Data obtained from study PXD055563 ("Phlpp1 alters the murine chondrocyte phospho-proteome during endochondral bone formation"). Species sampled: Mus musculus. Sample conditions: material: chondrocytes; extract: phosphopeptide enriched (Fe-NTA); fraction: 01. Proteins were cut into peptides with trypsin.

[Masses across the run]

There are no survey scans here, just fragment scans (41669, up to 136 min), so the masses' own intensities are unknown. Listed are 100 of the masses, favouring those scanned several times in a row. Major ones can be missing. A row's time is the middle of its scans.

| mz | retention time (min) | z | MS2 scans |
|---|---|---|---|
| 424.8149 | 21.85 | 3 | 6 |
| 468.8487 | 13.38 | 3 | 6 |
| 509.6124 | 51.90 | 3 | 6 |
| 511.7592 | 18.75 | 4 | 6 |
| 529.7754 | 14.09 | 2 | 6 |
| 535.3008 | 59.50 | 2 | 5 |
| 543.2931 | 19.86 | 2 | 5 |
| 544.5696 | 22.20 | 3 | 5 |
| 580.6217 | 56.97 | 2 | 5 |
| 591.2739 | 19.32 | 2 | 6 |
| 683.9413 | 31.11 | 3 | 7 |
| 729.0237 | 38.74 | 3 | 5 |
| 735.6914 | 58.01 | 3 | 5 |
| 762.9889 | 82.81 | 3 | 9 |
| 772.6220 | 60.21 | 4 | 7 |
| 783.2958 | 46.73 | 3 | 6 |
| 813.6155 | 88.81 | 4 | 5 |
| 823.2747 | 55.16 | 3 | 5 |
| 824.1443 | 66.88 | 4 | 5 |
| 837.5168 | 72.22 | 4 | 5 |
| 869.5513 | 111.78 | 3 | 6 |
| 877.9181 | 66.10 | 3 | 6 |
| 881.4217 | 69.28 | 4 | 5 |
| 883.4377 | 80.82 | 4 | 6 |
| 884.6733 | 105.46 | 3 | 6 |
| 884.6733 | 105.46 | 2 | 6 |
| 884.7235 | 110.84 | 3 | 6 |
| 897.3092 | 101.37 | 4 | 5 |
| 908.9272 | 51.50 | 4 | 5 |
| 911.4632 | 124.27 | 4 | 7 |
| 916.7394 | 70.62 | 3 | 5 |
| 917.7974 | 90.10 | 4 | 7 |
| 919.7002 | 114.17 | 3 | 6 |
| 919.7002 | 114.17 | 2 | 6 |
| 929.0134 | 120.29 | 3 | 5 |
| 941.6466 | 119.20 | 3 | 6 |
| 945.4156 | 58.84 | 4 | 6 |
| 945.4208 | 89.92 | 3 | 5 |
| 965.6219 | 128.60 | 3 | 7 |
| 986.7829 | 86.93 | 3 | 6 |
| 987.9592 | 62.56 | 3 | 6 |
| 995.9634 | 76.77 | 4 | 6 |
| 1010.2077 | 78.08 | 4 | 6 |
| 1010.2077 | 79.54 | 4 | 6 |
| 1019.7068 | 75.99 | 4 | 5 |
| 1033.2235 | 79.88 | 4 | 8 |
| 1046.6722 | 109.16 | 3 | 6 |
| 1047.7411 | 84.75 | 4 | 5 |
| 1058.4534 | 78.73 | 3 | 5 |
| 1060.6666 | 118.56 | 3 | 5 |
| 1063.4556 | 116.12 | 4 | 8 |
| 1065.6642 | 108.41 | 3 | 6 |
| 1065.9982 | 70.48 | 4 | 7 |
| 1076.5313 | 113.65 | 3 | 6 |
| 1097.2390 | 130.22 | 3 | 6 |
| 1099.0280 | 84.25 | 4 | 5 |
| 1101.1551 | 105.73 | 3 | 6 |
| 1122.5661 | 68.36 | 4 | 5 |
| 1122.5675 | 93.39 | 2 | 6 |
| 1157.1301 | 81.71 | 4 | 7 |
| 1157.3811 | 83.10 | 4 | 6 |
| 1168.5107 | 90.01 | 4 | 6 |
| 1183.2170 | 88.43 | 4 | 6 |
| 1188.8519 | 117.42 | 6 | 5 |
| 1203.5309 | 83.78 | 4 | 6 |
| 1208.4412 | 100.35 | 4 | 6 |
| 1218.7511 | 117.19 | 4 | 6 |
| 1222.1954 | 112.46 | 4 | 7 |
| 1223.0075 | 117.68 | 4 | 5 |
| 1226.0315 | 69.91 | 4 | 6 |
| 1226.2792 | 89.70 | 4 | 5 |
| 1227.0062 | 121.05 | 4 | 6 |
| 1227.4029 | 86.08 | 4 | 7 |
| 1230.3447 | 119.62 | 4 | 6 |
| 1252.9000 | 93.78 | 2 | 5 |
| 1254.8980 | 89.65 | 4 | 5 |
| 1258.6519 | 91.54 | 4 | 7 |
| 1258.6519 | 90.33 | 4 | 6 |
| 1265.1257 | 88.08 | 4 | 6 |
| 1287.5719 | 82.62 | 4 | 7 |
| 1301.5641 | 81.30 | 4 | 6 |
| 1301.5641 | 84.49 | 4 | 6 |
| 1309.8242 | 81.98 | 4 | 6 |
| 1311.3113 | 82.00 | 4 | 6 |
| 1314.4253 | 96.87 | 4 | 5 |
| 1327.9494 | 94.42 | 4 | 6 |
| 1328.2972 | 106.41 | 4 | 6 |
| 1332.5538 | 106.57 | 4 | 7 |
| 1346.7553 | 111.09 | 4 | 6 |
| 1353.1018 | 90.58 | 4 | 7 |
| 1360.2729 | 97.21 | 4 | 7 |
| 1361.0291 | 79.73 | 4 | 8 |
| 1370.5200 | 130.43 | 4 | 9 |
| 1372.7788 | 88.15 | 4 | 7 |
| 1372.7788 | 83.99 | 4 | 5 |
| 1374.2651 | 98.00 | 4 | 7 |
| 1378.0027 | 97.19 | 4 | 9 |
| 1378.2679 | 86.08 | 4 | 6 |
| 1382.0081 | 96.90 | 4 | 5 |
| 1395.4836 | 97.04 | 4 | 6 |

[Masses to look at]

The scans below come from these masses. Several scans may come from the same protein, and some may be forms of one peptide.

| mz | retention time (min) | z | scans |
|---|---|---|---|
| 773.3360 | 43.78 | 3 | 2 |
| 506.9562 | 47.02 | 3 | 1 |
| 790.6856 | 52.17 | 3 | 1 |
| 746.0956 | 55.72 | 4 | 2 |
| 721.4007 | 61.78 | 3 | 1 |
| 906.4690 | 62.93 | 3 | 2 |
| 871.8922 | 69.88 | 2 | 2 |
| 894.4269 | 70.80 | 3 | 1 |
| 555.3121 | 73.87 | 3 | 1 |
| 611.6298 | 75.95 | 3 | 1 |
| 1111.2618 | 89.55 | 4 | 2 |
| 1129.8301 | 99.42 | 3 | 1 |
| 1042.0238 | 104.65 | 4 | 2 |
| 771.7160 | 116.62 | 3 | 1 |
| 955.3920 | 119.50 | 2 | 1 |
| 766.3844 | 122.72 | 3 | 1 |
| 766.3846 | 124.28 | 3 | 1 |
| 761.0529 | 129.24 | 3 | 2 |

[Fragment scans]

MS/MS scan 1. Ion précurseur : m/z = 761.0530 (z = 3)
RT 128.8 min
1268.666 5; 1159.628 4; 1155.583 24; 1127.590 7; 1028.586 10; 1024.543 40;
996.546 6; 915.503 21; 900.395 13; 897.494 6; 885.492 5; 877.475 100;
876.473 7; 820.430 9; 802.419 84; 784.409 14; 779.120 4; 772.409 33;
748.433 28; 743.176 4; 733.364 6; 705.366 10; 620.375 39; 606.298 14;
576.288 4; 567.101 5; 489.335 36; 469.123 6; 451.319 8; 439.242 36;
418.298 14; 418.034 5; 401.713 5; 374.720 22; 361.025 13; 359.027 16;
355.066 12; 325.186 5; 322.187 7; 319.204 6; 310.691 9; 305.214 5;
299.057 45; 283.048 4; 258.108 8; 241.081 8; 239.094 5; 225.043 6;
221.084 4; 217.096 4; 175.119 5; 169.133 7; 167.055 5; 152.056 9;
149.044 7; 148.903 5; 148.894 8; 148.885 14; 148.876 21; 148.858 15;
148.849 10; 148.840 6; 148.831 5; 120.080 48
Top candidate: [TMTpro]-LAMQEFMILPVGAS[Phospho]SFR 50% or [TMTpro]-LAMQEFMILPVGASS[Phospho]FR 50%
The doubt is over which residue is modified.
Annotated peaks (first sequence): b5 = 877.475; y8-H3PO4 = 802.419; immonium F = 120.080; b6 = 1024.543; b3 = 620.375; b2 = 489.335; b4 = 748.433; b7 = 1155.583; y9-H3PO4 = 915.503; y6-H3PO4 = 606.298; b1 = 418.298; y8 = 900.395; y10-H3PO4 = 1028.586; y7-H3PO4 = 705.366; int QE = 258.108; a7 = 1127.590; y2 = 322.187; a6 = 996.546; b8 = 1268.666; int PVGA = 325.186; intact tag = 305.214; y8-H3PO4²⁺ = 401.713; y1 = 175.119; y11-H3PO4 = 1159.628

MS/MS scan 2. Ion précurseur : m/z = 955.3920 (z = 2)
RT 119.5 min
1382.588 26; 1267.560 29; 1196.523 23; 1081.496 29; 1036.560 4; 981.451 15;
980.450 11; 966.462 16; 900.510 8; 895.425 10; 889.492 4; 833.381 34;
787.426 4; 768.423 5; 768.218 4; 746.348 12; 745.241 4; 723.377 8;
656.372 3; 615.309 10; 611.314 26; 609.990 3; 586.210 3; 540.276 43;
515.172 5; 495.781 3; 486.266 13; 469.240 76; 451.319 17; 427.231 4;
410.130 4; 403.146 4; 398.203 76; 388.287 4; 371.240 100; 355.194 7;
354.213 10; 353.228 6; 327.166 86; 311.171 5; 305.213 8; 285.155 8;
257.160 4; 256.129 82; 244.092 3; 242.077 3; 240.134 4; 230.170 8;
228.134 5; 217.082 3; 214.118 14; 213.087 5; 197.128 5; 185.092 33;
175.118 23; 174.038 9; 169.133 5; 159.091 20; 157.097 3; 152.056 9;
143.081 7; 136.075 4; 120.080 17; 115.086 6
Top candidate: unidentified

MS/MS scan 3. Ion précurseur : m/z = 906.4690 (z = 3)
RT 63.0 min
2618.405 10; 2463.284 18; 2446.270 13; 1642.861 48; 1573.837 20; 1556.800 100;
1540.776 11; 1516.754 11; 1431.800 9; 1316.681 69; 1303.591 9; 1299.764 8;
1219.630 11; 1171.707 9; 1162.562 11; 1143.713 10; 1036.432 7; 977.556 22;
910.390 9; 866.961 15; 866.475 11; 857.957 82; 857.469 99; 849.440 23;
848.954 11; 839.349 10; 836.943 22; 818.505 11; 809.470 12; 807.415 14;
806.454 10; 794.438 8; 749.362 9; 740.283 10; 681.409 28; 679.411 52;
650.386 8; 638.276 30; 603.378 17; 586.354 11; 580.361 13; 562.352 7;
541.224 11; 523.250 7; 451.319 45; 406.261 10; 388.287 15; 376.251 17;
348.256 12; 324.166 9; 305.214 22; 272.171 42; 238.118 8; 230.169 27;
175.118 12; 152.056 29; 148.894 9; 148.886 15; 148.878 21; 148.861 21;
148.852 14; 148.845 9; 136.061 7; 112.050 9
Top candidate: [TMTpro]-QRPLTASLQC[Carbamidomethyl]NS[Phospho]PAQTEK[TMTpro] 90%
Annotated peaks: b11-NH3 = 1556.800; b12-H3PO4 = 1642.861; y1 = 451.319; y3 = 681.409; y6 = 977.556; intact tag = 305.214; b11 = 1573.837; y2 = 580.361; y4 = 809.470; b8²⁺ = 586.354; a8 = 1143.713; b8 = 1171.707; b9²⁺ = 650.386; b9 = 1299.764; y2-H2O = 562.352

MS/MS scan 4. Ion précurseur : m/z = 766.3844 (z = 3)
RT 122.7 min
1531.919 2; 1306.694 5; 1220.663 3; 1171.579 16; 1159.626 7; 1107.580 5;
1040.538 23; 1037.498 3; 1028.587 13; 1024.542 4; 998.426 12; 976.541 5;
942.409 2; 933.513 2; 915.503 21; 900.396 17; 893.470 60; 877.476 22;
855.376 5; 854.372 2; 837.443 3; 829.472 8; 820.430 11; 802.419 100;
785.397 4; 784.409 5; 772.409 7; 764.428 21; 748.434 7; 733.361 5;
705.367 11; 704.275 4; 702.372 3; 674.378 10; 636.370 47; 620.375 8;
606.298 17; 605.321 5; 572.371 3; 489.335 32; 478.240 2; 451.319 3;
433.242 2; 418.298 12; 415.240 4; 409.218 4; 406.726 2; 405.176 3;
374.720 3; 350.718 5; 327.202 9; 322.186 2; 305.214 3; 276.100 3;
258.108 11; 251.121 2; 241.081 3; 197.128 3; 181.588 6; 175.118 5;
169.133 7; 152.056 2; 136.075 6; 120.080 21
Top candidate: [TMTpro]-LAM[Oxidation]QEFMILPVGAS[Phospho]SFR 98%
Annotated peaks: y8-H3PO4 = 802.419; b5 = 893.470; b3 = 636.370; b2 = 489.335; b6 = 1040.538; b4 = 764.428; immonium F = 120.080; y9-H3PO4 = 915.503; y6-H3PO4 = 606.298; y8 = 900.396; b7 = 1171.579; y10-H3PO4 = 1028.587; b1 = 418.298; int QE = 258.108; y7-H3PO4 = 705.367; b5-CH4SO = 829.472; int PV-CO = 169.133; y11-H3PO4 = 1159.626; y1 = 175.118; b6-CH4SO = 976.541; y12-H3PO4 = 1306.694; b7-CH4SO = 1107.580; y3 = 409.218; y6 = 704.275; int QEF = 405.176; intact tag = 305.214; b3-CH4SO = 572.371; int M[Oxidation]Q = 276.100; int PV = 197.128; b8-CH4SO = 1220.663; y4-H3PO4 = 478.240; y2 = 322.186

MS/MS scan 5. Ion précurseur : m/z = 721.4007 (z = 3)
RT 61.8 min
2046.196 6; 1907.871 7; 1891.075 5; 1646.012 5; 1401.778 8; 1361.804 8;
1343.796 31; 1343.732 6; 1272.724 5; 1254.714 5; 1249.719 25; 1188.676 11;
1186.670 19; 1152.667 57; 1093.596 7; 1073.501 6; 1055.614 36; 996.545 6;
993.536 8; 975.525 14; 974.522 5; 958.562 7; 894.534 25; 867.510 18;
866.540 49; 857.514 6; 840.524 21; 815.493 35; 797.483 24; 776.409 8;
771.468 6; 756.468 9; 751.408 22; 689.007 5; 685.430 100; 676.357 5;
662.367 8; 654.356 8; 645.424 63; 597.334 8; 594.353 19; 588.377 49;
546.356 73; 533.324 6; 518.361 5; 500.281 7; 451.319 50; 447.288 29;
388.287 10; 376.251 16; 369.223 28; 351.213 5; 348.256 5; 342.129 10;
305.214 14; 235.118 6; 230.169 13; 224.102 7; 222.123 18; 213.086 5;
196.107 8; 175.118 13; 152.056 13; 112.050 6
Top candidate: [TMTpro]-AAVVTS[Phospho]PPPTTAPHK[TMTpro] 90% or [TMTpro]-AAVVT[Phospho]SPPPTTAPHK[TMTpro] 10%
The doubt is over which residue is modified.
Annotated peaks (first sequence): y3 = 685.430; b3 = 546.356; b4 = 645.424; y8 = 1152.667; y1 = 451.319; y2 = 588.377; y7 = 1055.614; b6-H3PO4 = 815.493; b2 = 447.288; y9 = 1249.719; b1 = 376.251; intact tag = 305.214; y4 = 756.468; y6 = 958.562; y5 = 857.514; int PH = 235.118; a1 = 348.256; a3 = 518.361

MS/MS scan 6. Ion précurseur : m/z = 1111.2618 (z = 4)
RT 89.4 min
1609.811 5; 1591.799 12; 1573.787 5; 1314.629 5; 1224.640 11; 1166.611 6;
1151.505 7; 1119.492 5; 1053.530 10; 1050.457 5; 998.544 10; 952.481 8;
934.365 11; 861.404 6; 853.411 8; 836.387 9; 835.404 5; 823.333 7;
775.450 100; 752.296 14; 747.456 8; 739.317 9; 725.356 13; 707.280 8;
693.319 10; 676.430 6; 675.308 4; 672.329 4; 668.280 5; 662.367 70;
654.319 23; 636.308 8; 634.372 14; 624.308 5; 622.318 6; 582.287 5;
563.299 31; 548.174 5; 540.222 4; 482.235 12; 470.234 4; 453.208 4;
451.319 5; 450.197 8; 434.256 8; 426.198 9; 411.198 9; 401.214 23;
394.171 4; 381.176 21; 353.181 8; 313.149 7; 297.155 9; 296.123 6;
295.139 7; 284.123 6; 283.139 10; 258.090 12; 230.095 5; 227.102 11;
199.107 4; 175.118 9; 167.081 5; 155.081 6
Top candidate: [TMTpro]-EEVIPGS[Phospho]PEPC[Carbamidomethyl]PGQQAPGPEPSQPAQELTVQAPSS[Phospho]PER 85%
Annotated peaks: b4 = 775.450; b3 = 662.367; b2 = 563.299; y3 = 401.214; y6-H3PO4 = 654.319; int PGPE = 381.176; y6 = 752.296; a3 = 634.372; y7-H3PO4 = 725.356; int PGQQA = 482.235; int PC[Carbamidomethyl] = 258.090; y15-H3PO4 = 1591.799; int PE = 227.102; b9-H3PO4 = 1224.640; y8-NH3 = 934.365; int PGQ = 283.139; y10-H3PO4 = 1053.530; b7-H3PO4 = 998.544; int QAP = 297.155; int PAQE = 426.198; int PGQQ = 411.198; y15-H2O²⁺ = 836.387; y1 = 175.118; b1 = 434.256; y8-H3PO4 = 853.411; a4 = 747.456; y9-H3PO4 = 952.481; y7 = 823.333; int PSQ = 313.149; int PSQ-H2O = 295.139; y10 = 1151.505; int GPE = 284.123; y11-H3PO4 = 1166.611; int PG = 155.081; int PC[Carbamidomethyl]PGQQ = 668.280; y9 = 1050.457; int PC[Carbamidomethyl]-CO = 230.095; int PGS[Phospho]PE = 548.174; int PC[Carbamidomethyl]PGQ = 540.222; y4-H3PO4 = 470.234; int PE-CO = 199.107

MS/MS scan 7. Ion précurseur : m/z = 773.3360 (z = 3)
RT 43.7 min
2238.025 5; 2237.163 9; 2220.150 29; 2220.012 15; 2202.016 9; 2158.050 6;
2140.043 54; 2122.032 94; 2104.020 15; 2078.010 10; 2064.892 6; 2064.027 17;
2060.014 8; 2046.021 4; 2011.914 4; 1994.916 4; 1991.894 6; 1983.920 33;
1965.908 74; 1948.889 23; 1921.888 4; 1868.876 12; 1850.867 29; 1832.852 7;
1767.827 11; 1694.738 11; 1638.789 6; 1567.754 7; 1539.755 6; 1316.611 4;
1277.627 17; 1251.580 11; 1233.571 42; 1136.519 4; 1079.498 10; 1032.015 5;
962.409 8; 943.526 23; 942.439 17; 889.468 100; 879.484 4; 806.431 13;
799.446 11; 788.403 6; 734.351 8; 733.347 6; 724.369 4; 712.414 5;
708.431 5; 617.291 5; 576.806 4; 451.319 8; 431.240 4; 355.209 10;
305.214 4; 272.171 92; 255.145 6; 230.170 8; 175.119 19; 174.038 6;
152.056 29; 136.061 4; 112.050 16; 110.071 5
Top candidate: [TMTpro]-TERDT[Phospho]PGHGSGWAET[Phospho]PR 95%
Annotated peaks: b5-H3PO4 = 889.468; y2 = 272.171; y12-H3PO4 = 1233.571; b15-H3PO4 = 1948.889; y1 = 175.119; y9-H3PO4 = 942.439; b4 = 806.431; b14-H3PO4 = 1767.827; y10-H3PO4 = 1079.498; y3-H3PO4 = 355.209; b12-H3PO4 = 1567.754; y2-NH3 = 255.145; b13-H3PO4 = 1638.789; immonium H = 110.071; y12-H3PO4²⁺ = 617.291; y11-H3PO4 = 1136.519; intact tag = 305.214

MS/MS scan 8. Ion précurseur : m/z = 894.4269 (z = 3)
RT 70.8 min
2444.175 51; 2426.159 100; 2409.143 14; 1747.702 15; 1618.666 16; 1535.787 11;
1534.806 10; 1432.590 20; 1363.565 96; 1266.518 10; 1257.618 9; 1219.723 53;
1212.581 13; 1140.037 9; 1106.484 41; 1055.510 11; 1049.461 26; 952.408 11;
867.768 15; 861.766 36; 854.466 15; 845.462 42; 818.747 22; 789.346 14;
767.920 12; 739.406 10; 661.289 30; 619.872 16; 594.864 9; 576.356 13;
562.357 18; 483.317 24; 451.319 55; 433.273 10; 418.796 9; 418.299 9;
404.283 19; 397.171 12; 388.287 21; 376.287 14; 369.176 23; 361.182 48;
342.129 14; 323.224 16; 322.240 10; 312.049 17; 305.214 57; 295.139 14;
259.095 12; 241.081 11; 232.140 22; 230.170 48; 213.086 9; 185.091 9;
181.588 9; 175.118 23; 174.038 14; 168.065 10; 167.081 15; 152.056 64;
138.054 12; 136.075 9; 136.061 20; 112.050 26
Top candidate: [TMTpro]-VK[TMTpro]EWS[Phospho]PC[Carbamidomethyl]GPYQGQDEGR 99%
Annotated peaks: y12 = 1363.565; intact tag = 305.214; y3 = 361.182; y10 = 1106.484; p-H3PO4³⁺ = 861.766; y6 = 661.289; y9 = 1049.461; b3²⁺ = 483.317; y1 = 175.118; y2 = 232.140; y13-H3PO4 = 1432.590; b1 = 404.283; y14-H3PO4 = 1618.666; y15-H3PO4 = 1747.702; a1 = 376.287; y7 = 789.346; b4²⁺ = 576.356; b8-H3PO4²⁺ = 767.920; y8 = 952.408; b7-H3PO4²⁺ = 739.406; y11 = 1266.518; b2²⁺ = 418.796; immonium Y = 136.075

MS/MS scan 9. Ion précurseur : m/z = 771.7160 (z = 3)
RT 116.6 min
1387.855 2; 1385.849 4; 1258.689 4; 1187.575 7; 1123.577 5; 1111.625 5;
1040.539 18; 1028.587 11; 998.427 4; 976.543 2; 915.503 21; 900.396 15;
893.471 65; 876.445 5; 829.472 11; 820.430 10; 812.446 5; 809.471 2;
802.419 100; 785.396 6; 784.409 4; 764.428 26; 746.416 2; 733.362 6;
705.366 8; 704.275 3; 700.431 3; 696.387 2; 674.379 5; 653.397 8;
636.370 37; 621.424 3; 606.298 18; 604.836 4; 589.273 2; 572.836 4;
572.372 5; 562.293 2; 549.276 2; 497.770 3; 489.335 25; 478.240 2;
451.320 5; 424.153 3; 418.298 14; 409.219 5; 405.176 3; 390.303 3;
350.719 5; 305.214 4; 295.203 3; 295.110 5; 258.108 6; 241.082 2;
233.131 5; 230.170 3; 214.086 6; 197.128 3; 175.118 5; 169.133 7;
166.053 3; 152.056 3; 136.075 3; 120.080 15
Compared with scan 4, the neutral mass is about 15.99 Da heavier. Shared peaks include scan 4's b3, b4, b5, b6, y1, y3, y6 and y8. Shifted by that mass: scan 4's b7 to 1187.575.
Top candidate: [TMTpro]-LAM[Oxidation]QEFM[Oxidation]ILPVGAS[Phospho]SFR 95%
Annotated peaks: y8-H3PO4 = 802.419; b5 = 893.471; b3 = 636.370; b4 = 764.428; b2 = 489.335; y9-H3PO4 = 915.503; y6-H3PO4 = 606.298; b6 = 1040.539; y8 = 900.396; immonium F = 120.080; b1 = 418.298; b5-CH4SO = 829.472; y10-H3PO4 = 1028.587; y7-H3PO4 = 705.366; int PV-CO = 169.133; b7 = 1187.575; int QE = 258.108; b5-NH3 = 876.445; y3 = 409.219; b3-CH4SO = 572.372; y1 = 175.118; int FM[Oxidation] = 295.110; b7-CH4SO = 1123.577; intact tag = 305.214; b4-CH4SO = 700.431; y6 = 704.275; int PV = 197.128; int QEF = 405.176; a1 = 390.303; int EFM[Oxidation] = 424.153; y4-H3PO4 = 478.240; b6-CH4SO = 976.543; b4-H2O = 746.416; y5-H3PO4 = 549.276

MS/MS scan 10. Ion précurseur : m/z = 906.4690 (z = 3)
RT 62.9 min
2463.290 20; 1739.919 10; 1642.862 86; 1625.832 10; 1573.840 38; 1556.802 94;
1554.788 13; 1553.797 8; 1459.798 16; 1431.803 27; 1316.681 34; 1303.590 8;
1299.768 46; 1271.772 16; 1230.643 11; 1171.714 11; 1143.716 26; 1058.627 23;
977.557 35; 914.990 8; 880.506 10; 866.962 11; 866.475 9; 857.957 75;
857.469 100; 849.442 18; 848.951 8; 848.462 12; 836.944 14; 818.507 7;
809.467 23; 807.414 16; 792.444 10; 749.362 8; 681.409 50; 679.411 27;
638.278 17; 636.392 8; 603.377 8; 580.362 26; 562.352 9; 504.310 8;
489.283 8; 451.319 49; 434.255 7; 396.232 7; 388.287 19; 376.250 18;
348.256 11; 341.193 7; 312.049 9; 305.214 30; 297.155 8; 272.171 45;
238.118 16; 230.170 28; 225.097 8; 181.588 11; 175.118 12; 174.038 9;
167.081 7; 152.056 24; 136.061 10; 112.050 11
Same precursor as scan 3 and at about the same time. Recurring here: that scan's b8, b9, b11, y1, y2, y3, y4 and y6.
Top candidate: [TMTpro]-QRPLTASLQC[Carbamidomethyl]NS[Phospho]PAQTEK[TMTpro] 99%
Annotated peaks: b11-NH3 = 1556.802; b12-H3PO4 = 1642.862; y3 = 681.409; y1 = 451.319; b9 = 1299.768; b11 = 1573.840; y6 = 977.557; intact tag = 305.214; a10 = 1431.803; a8 = 1143.716; y2 = 580.362; b7 = 1058.627; y4 = 809.467; b10 = 1459.798; a9 = 1271.772; b8 = 1171.714; y4-NH3 = 792.444; b13-H3PO4 = 1739.919; y5 = 880.506; y2-H2O = 562.352; int PAQ = 297.155; y6²⁺ = 489.283; y4-H2O²⁺ = 396.232

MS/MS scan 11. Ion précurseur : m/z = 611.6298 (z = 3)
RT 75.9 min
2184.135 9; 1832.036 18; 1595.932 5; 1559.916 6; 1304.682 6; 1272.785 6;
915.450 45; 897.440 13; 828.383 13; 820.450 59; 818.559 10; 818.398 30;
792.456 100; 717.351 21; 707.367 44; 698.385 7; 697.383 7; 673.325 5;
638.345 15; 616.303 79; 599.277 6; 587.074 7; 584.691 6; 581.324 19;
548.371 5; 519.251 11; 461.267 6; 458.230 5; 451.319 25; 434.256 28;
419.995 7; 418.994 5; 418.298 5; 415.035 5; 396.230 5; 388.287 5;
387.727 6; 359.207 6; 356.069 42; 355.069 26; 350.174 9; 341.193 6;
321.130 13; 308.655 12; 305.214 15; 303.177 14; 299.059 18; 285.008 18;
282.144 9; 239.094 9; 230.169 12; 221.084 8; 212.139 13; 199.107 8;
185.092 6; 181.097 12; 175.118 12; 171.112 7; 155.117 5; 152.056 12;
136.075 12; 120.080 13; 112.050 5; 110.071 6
Top candidate: [TMTpro]-EFGS[Phospho]LPTTPSEQR 99%
Annotated peaks: y5 = 616.303; b5-H3PO4 = 820.450; y8 = 915.450; b4-H3PO4 = 707.367; y7 = 818.398; b1 = 434.256; y6 = 717.351; b2 = 581.324; intact tag = 305.214; b3 = 638.345; y2 = 303.177; y8-H2O = 897.440; immonium F = 120.080; int PT-H2O = 181.097; y5²⁺ = 308.655; y1 = 175.118; y4 = 519.251; y6-H2O²⁺ = 350.174; int PT = 199.107; int PT-CO = 171.112; y5-NH3 = 599.277; int PS = 185.092; y8²⁺ = 458.230

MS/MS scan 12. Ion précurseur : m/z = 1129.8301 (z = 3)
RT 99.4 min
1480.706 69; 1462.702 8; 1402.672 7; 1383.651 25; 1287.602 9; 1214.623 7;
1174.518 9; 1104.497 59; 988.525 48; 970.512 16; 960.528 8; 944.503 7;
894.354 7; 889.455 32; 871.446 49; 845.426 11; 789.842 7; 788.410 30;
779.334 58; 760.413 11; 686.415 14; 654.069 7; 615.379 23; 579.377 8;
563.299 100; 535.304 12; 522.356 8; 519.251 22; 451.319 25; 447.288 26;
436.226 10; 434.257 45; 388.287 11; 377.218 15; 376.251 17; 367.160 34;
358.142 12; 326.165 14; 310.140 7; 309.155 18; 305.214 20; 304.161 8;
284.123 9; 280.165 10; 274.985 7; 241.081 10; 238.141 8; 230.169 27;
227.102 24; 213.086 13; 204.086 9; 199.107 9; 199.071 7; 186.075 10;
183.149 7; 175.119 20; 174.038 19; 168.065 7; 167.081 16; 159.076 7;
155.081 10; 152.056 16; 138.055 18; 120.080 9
Top candidate: [TMTpro]-EEPQTVPEMPGET[Phospho]PPLS[Phospho]PIDMESQER 99%
Annotated peaks: b2 = 563.299; y13-H3PO4 = 1480.706; y9 = 1104.497; y6 = 779.334; b5-H2O = 871.446; b6 = 988.525; b1 = 434.257; b5 = 889.455; b4 = 788.410; y12-H3PO4 = 1383.651; int EP = 227.102; y4 = 519.251; y1 = 175.119; intact tag = 305.214; b6-H2O = 970.512; a2 = 535.304; int PEM = 358.142; a4 = 760.413; int PG = 155.081; int PGE = 284.123; int EP-CO = 199.107; a6 = 960.528; y2 = 304.161; y7 = 894.354; y13²⁺ = 789.842; b8 = 1214.623

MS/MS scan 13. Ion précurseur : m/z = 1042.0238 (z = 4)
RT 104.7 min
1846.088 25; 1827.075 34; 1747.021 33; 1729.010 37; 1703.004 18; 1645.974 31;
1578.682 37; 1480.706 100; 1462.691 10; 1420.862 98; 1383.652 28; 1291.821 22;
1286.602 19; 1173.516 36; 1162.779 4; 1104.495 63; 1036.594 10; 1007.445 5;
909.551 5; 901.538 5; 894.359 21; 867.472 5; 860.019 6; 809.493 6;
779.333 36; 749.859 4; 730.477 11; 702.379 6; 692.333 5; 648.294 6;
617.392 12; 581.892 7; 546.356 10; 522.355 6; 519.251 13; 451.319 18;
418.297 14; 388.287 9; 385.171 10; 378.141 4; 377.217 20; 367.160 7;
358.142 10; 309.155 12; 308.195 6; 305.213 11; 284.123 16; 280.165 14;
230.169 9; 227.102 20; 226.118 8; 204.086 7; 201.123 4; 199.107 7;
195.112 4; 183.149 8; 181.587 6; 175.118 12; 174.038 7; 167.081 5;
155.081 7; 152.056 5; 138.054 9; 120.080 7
Relative to scan 12, the neutral mass is about 777.60 Da heavier. Shared peaks include that scan's y1, y4, y6, y7 and y9.
Top candidate: [TMTpro]-LQALK[TMTpro]EEPQTVPEMPGETPPLS[Phospho]PIDMESQER 99%
Annotated peaks: y13-H3PO4 = 1480.706; b7 = 1420.862; y9 = 1104.495; b10-H2O = 1729.010; y13 = 1578.682; y10-H3PO4 = 1173.516; y6 = 779.333; b10 = 1747.021; b9 = 1645.974; y12-H3PO4 = 1383.652; b11 = 1846.088; b6 = 1291.821; y7 = 894.359; int EP = 227.102; y11-H3PO4 = 1286.602; int PGE = 284.123; b1 = 418.297; y4 = 519.251; y1 = 175.118; b3 = 617.392; intact tag = 305.213; b4 = 730.477; b2 = 546.356; int PGET = 385.171; int PEM = 358.142; b13²⁺ = 1036.594; int PQ = 226.118; b5²⁺ = 581.892; int TP = 199.107; int PG = 155.081; int PPL = 308.195; y5 = 648.294; y8 = 1007.445; y12-H3PO4²⁺ = 692.333; int TV = 201.123; int PP = 195.112; int PLS[Phospho] = 378.141; b5 = 1162.779

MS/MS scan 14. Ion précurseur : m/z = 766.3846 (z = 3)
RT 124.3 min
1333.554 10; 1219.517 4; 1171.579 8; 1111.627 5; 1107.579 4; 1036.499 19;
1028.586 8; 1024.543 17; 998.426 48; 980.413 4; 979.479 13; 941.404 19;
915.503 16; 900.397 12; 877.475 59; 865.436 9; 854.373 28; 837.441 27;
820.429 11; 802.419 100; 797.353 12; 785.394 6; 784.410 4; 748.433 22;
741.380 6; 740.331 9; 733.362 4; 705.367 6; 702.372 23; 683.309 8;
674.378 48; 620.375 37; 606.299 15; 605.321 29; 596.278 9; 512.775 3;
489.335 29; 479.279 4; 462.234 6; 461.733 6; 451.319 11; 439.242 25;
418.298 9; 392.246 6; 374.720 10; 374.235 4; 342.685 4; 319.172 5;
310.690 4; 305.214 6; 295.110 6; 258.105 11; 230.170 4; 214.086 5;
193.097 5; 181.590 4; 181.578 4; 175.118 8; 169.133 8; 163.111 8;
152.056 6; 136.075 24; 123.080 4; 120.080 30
Same precursor as scan 4, but 2 min later. A modification may sit on another residue here, which would move the fragments between the two sites. Shared peaks include scan 4's b1, b2, b7, y1 and y8.
Top candidate: [TMTpro]-LAMQEFM[Oxidation]ILPVGAS[Phospho]SFR 55% or [TMTpro]-LAMQEFM[Oxidation]ILPVGASS[Phospho]FR 40%
The doubt is over which residue is modified.
Annotated peaks (first sequence): y8-H3PO4 = 802.419; b5 = 877.475; b3 = 620.375; immonium F = 120.080; b2 = 489.335; b4 = 748.433; b6 = 1024.543; y9-H3PO4 = 915.503; y6-H3PO4 = 606.299; y8 = 900.397; b1 = 418.298; y10-H3PO4 = 1028.586; b7 = 1171.579; y1 = 175.118; y7-H3PO4 = 705.367; int FM[Oxidation] = 295.110; intact tag = 305.214; b7-CH4SO = 1107.579

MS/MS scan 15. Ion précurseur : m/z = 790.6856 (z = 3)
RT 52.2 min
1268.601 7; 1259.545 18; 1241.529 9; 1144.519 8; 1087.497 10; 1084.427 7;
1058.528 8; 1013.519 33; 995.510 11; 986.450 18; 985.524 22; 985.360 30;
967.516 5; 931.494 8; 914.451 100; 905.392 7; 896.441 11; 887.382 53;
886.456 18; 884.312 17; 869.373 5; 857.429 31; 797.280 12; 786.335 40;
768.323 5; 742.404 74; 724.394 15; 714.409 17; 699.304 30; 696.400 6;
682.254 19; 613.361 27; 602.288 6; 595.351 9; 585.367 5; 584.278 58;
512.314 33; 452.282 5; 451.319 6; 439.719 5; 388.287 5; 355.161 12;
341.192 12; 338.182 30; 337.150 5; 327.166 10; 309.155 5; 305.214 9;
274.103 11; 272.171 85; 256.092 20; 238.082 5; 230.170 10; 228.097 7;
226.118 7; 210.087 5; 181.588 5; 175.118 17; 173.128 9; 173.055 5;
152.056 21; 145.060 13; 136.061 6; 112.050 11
Top candidate: unknown

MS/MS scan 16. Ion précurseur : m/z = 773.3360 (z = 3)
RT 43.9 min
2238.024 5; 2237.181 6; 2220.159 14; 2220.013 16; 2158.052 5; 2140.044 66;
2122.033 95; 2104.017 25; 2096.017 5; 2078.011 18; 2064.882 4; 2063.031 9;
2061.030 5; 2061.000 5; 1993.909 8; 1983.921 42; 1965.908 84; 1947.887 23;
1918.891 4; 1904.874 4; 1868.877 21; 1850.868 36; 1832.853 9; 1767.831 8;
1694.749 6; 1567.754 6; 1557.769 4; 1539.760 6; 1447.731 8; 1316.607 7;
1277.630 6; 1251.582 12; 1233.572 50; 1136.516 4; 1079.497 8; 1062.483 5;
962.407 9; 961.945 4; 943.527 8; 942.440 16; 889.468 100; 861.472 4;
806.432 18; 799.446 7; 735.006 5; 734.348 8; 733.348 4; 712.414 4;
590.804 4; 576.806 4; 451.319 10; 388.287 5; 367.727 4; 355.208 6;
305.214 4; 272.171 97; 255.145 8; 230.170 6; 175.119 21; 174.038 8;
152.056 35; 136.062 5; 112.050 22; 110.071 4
Same precursor as scan 7 and at about the same time. Shared peaks include scan 7's b4, y1 and y2.
Top candidate: [TMTpro]-TERDT[Phospho]PGHGSGWAET[Phospho]PR 95%
Annotated peaks: b5-H3PO4 = 889.468; y2 = 272.171; y12-H3PO4 = 1233.572; y1 = 175.119; b4 = 806.432; y9-H3PO4 = 942.440; y10-H3PO4 = 1079.497; b14-H3PO4 = 1767.831; y2-NH3 = 255.145; y3-H3PO4 = 355.208; b12-H3PO4 = 1567.754; intact tag = 305.214; y11-H3PO4 = 1136.516; b8-H3PO4²⁺ = 590.804; immonium H = 110.071

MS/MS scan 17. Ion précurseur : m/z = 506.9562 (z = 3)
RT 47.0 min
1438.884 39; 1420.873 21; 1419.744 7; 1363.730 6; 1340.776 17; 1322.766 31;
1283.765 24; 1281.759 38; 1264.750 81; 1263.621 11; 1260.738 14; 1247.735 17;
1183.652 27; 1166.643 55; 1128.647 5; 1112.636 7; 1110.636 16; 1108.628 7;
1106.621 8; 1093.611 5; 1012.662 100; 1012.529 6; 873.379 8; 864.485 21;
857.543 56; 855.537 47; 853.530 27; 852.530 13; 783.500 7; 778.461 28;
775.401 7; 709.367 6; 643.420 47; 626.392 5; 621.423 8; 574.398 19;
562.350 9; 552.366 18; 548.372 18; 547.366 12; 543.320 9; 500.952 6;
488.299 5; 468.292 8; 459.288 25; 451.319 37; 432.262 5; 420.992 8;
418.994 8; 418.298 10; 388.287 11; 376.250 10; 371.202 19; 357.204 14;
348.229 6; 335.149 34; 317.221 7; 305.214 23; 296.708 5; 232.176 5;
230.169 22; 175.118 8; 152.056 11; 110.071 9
Top candidate: [TMTpro]-IRS[Phospho]PETK[TMTpro] 50% or [TMTpro]-LRS[Phospho]PETK[TMTpro] 50%
These differ only by I and L, which have the same mass.
Annotated peaks (first sequence): b3-H3PO4 = 643.420; y1 = 451.319; y4 = 778.461; intact tag = 305.214; b3²⁺ = 371.202; b2 = 574.398; y2 = 552.366; b1 = 418.298; p-H2O³⁺ = 500.952

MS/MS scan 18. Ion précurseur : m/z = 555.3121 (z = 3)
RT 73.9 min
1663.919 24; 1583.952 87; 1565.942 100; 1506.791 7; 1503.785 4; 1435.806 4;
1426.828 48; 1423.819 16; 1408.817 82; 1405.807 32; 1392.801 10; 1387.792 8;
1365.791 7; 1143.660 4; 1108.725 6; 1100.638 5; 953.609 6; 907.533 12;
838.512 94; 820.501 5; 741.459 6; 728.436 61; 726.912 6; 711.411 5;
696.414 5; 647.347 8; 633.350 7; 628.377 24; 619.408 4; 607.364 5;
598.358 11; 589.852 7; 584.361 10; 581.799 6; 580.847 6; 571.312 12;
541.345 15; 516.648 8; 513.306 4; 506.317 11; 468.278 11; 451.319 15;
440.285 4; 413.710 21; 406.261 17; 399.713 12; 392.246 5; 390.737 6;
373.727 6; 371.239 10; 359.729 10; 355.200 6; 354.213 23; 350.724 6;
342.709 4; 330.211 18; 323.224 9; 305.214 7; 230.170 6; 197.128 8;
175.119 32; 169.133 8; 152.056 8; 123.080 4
Top candidate: [TMTpro]-TPRS[Phospho]PLSGIPVR 99%
Annotated peaks: y8 = 838.512; b4-H3PO4 = 728.436; y1 = 175.119; y6 = 628.377; p = 1663.919; y3-NH3 = 354.213; b4²⁺ = 413.710; b3²⁺ = 330.211; b1 = 406.261; y5 = 541.345; y9-H3PO4 = 907.533; int PLSGI = 468.278; b9-H3PO4²⁺ = 598.358; y3 = 371.239; b9²⁺ = 647.347; intact tag = 305.214; y11-H3PO4²⁺ = 580.847; b8-H2O²⁺ = 581.799; int PLSG = 355.200; y7 = 741.459; y8-H2O = 820.501; b11-H3PO4²⁺ = 696.414; b7-H3PO4²⁺ = 513.306

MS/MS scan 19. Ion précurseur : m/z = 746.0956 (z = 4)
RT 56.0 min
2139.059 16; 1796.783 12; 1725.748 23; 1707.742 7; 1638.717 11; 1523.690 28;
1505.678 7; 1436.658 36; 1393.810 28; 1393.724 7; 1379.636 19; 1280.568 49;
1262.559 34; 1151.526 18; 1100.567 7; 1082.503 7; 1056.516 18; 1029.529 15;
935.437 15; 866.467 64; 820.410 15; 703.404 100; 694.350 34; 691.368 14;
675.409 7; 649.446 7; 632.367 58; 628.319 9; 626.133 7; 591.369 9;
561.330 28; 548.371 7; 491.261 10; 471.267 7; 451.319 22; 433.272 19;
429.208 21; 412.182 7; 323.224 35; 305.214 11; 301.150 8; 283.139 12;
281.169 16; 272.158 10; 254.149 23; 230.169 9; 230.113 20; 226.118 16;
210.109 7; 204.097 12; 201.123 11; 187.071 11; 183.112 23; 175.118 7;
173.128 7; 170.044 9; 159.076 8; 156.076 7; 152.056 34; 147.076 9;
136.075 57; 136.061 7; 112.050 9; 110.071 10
Top candidate: [TMTpro]-QQAAYYAQTS[Phospho]PQGM[Oxidation]PQHPPAPQGQ 85% or [TMTpro]-QQAAYYAQT[Phospho]SPQGM[Oxidation]PQHPPAPQGQ 10%
The doubt is over which residue is modified.
Annotated peaks (first sequence): b4 = 703.404; b5 = 866.467; b3 = 632.367; immonium Y = 136.075; y7 = 694.350; b2 = 561.330; y4 = 429.208; b1 = 433.272; y10 = 1056.516; b6 = 1029.529; y2 = 204.097; int PQG = 283.139; intact tag = 305.214; y2-NH3 = 187.071; immonium H = 110.071; int PPAPQ = 491.261; int PQHPPA = 628.319; y1 = 147.076; int AQT = 301.150; b7 = 1100.567; a4 = 675.409; y4-NH3 = 412.182

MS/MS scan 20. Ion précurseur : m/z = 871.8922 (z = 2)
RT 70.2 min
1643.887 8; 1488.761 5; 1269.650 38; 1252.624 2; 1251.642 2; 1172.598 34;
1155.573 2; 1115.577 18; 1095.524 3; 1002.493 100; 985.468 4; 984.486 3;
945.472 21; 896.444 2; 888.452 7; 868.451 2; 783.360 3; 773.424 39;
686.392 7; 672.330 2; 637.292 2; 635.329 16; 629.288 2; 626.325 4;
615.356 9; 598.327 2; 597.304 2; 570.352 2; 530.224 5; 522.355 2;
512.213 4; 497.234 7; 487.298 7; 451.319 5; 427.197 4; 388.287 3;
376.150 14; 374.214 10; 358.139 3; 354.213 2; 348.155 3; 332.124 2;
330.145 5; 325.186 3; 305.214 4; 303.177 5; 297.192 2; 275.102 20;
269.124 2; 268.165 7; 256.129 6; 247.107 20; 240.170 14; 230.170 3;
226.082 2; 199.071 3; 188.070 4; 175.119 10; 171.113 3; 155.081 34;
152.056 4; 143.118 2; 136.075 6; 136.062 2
Top candidate: [Acetyl]-SYT[Phospho]PGIGGDSAQLAQR 50% or [Acetyl]-S[Phospho]YTPGIGGDSAQLAQR 45%
The doubt is over which residue is modified.
Annotated peaks (first sequence): y10 = 1002.493; y7 = 773.424; y13 = 1269.650; y12 = 1172.598; int PG = 155.081; y9 = 945.472; b2-H2O = 275.102; y11 = 1115.577; y13²⁺ = 635.329; b3-H3PO4 = 376.150; y1 = 175.119; y3 = 374.214; y5 = 615.356; y6 = 686.392; y8 = 888.452; y4 = 487.298; int PGIGGD = 497.234; int PGI = 268.165; immonium Y = 136.075; y2 = 303.177; b5-H3PO4 = 530.224; y13-H2O²⁺ = 626.325; y10-NH3 = 985.468; int PGIG = 325.186; y10-H2O = 984.486; int GI = 171.113; y13-H2O = 1251.642; int GI-CO = 143.118; y13-NH3 = 1252.624; y5-NH3 = 598.327; y12-NH3 = 1155.573

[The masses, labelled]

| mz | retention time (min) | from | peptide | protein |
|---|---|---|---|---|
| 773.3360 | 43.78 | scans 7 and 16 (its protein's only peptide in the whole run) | [TMTpro]-TERDT[Phospho]PGHGSGWAET[Phospho]PR | Sf3b1 (rests on one peptide) |
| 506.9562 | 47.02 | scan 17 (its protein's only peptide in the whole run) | [TMTpro]-IRS[Phospho]PETK[TMTpro] (I or L uncertain) | Kmt2e (or a close relative) (rests on one peptide) |
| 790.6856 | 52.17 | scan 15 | unknown | - |
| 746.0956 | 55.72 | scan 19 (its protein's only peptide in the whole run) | [TMTpro]-QQAAYYAQTS[Phospho]PQGM[Oxidation]PQHPPAPQGQ (site uncertain) | Fubp1 (rests on one peptide) |
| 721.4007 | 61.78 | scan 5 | [TMTpro]-AAVVTS[Phospho]PPPTTAPHK[TMTpro] (site uncertain) | Add1 |
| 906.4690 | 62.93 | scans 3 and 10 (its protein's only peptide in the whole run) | [TMTpro]-QRPLTASLQC[Carbamidomethyl]NS[Phospho]PAQTEK[TMTpro] | Cggbp1 (rests on one peptide) |
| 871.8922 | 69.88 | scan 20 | [Acetyl]-SYT[Phospho]PGIGGDSAQLAQR (site uncertain) | Stx7 |
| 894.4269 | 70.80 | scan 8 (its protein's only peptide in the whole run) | [TMTpro]-VK[TMTpro]EWS[Phospho]PC[Carbamidomethyl]GPYQGQDEGR | Samd1 (rests on one peptide) |
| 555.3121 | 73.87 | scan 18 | [TMTpro]-TPRS[Phospho]PLSGIPVR | Specc1 |
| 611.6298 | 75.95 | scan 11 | [TMTpro]-EFGS[Phospho]LPTTPSEQR | Stx7 |
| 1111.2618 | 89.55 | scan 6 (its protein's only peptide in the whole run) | [TMTpro]-EEVIPGS[Phospho]PEPC[Carbamidomethyl]PGQQAPGPEPSQPAQELTVQAPSS[Phospho]PER | Ccdc86 (rests on one peptide) |
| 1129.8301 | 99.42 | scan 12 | [TMTpro]-EEPQTVPEMPGET[Phospho]PPLS[Phospho]PIDMESQER | Jun |
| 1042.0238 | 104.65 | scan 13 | [TMTpro]-LQALK[TMTpro]EEPQTVPEMPGETPPLS[Phospho]PIDMESQER | Jun |
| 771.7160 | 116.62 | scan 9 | [TMTpro]-LAM[Oxidation]QEFM[Oxidation]ILPVGAS[Phospho]SFR | Eno1 |
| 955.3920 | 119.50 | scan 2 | unknown | - |
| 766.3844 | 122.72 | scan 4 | [TMTpro]-LAM[Oxidation]QEFMILPVGAS[Phospho]SFR | Eno1 |
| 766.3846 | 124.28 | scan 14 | [TMTpro]-LAMQEFM[Oxidation]ILPVGAS[Phospho]SFR (site uncertain) | Eno1 |
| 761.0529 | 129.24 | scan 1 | [TMTpro]-LAMQEFMILPVGAS[Phospho]SFR (site uncertain) | Eno1 |

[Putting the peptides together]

- Scans 11 and 20: 2 peptides of Syntaxin-7 (Stx7, O70439). These scans cover residues 2-17 and 72-84 of its 261 residues.
- Scans 12 and 13: 2 peptides of Transcription factor Jun (Jun, P05627). These scans cover residues 225-255 of its 334 residues.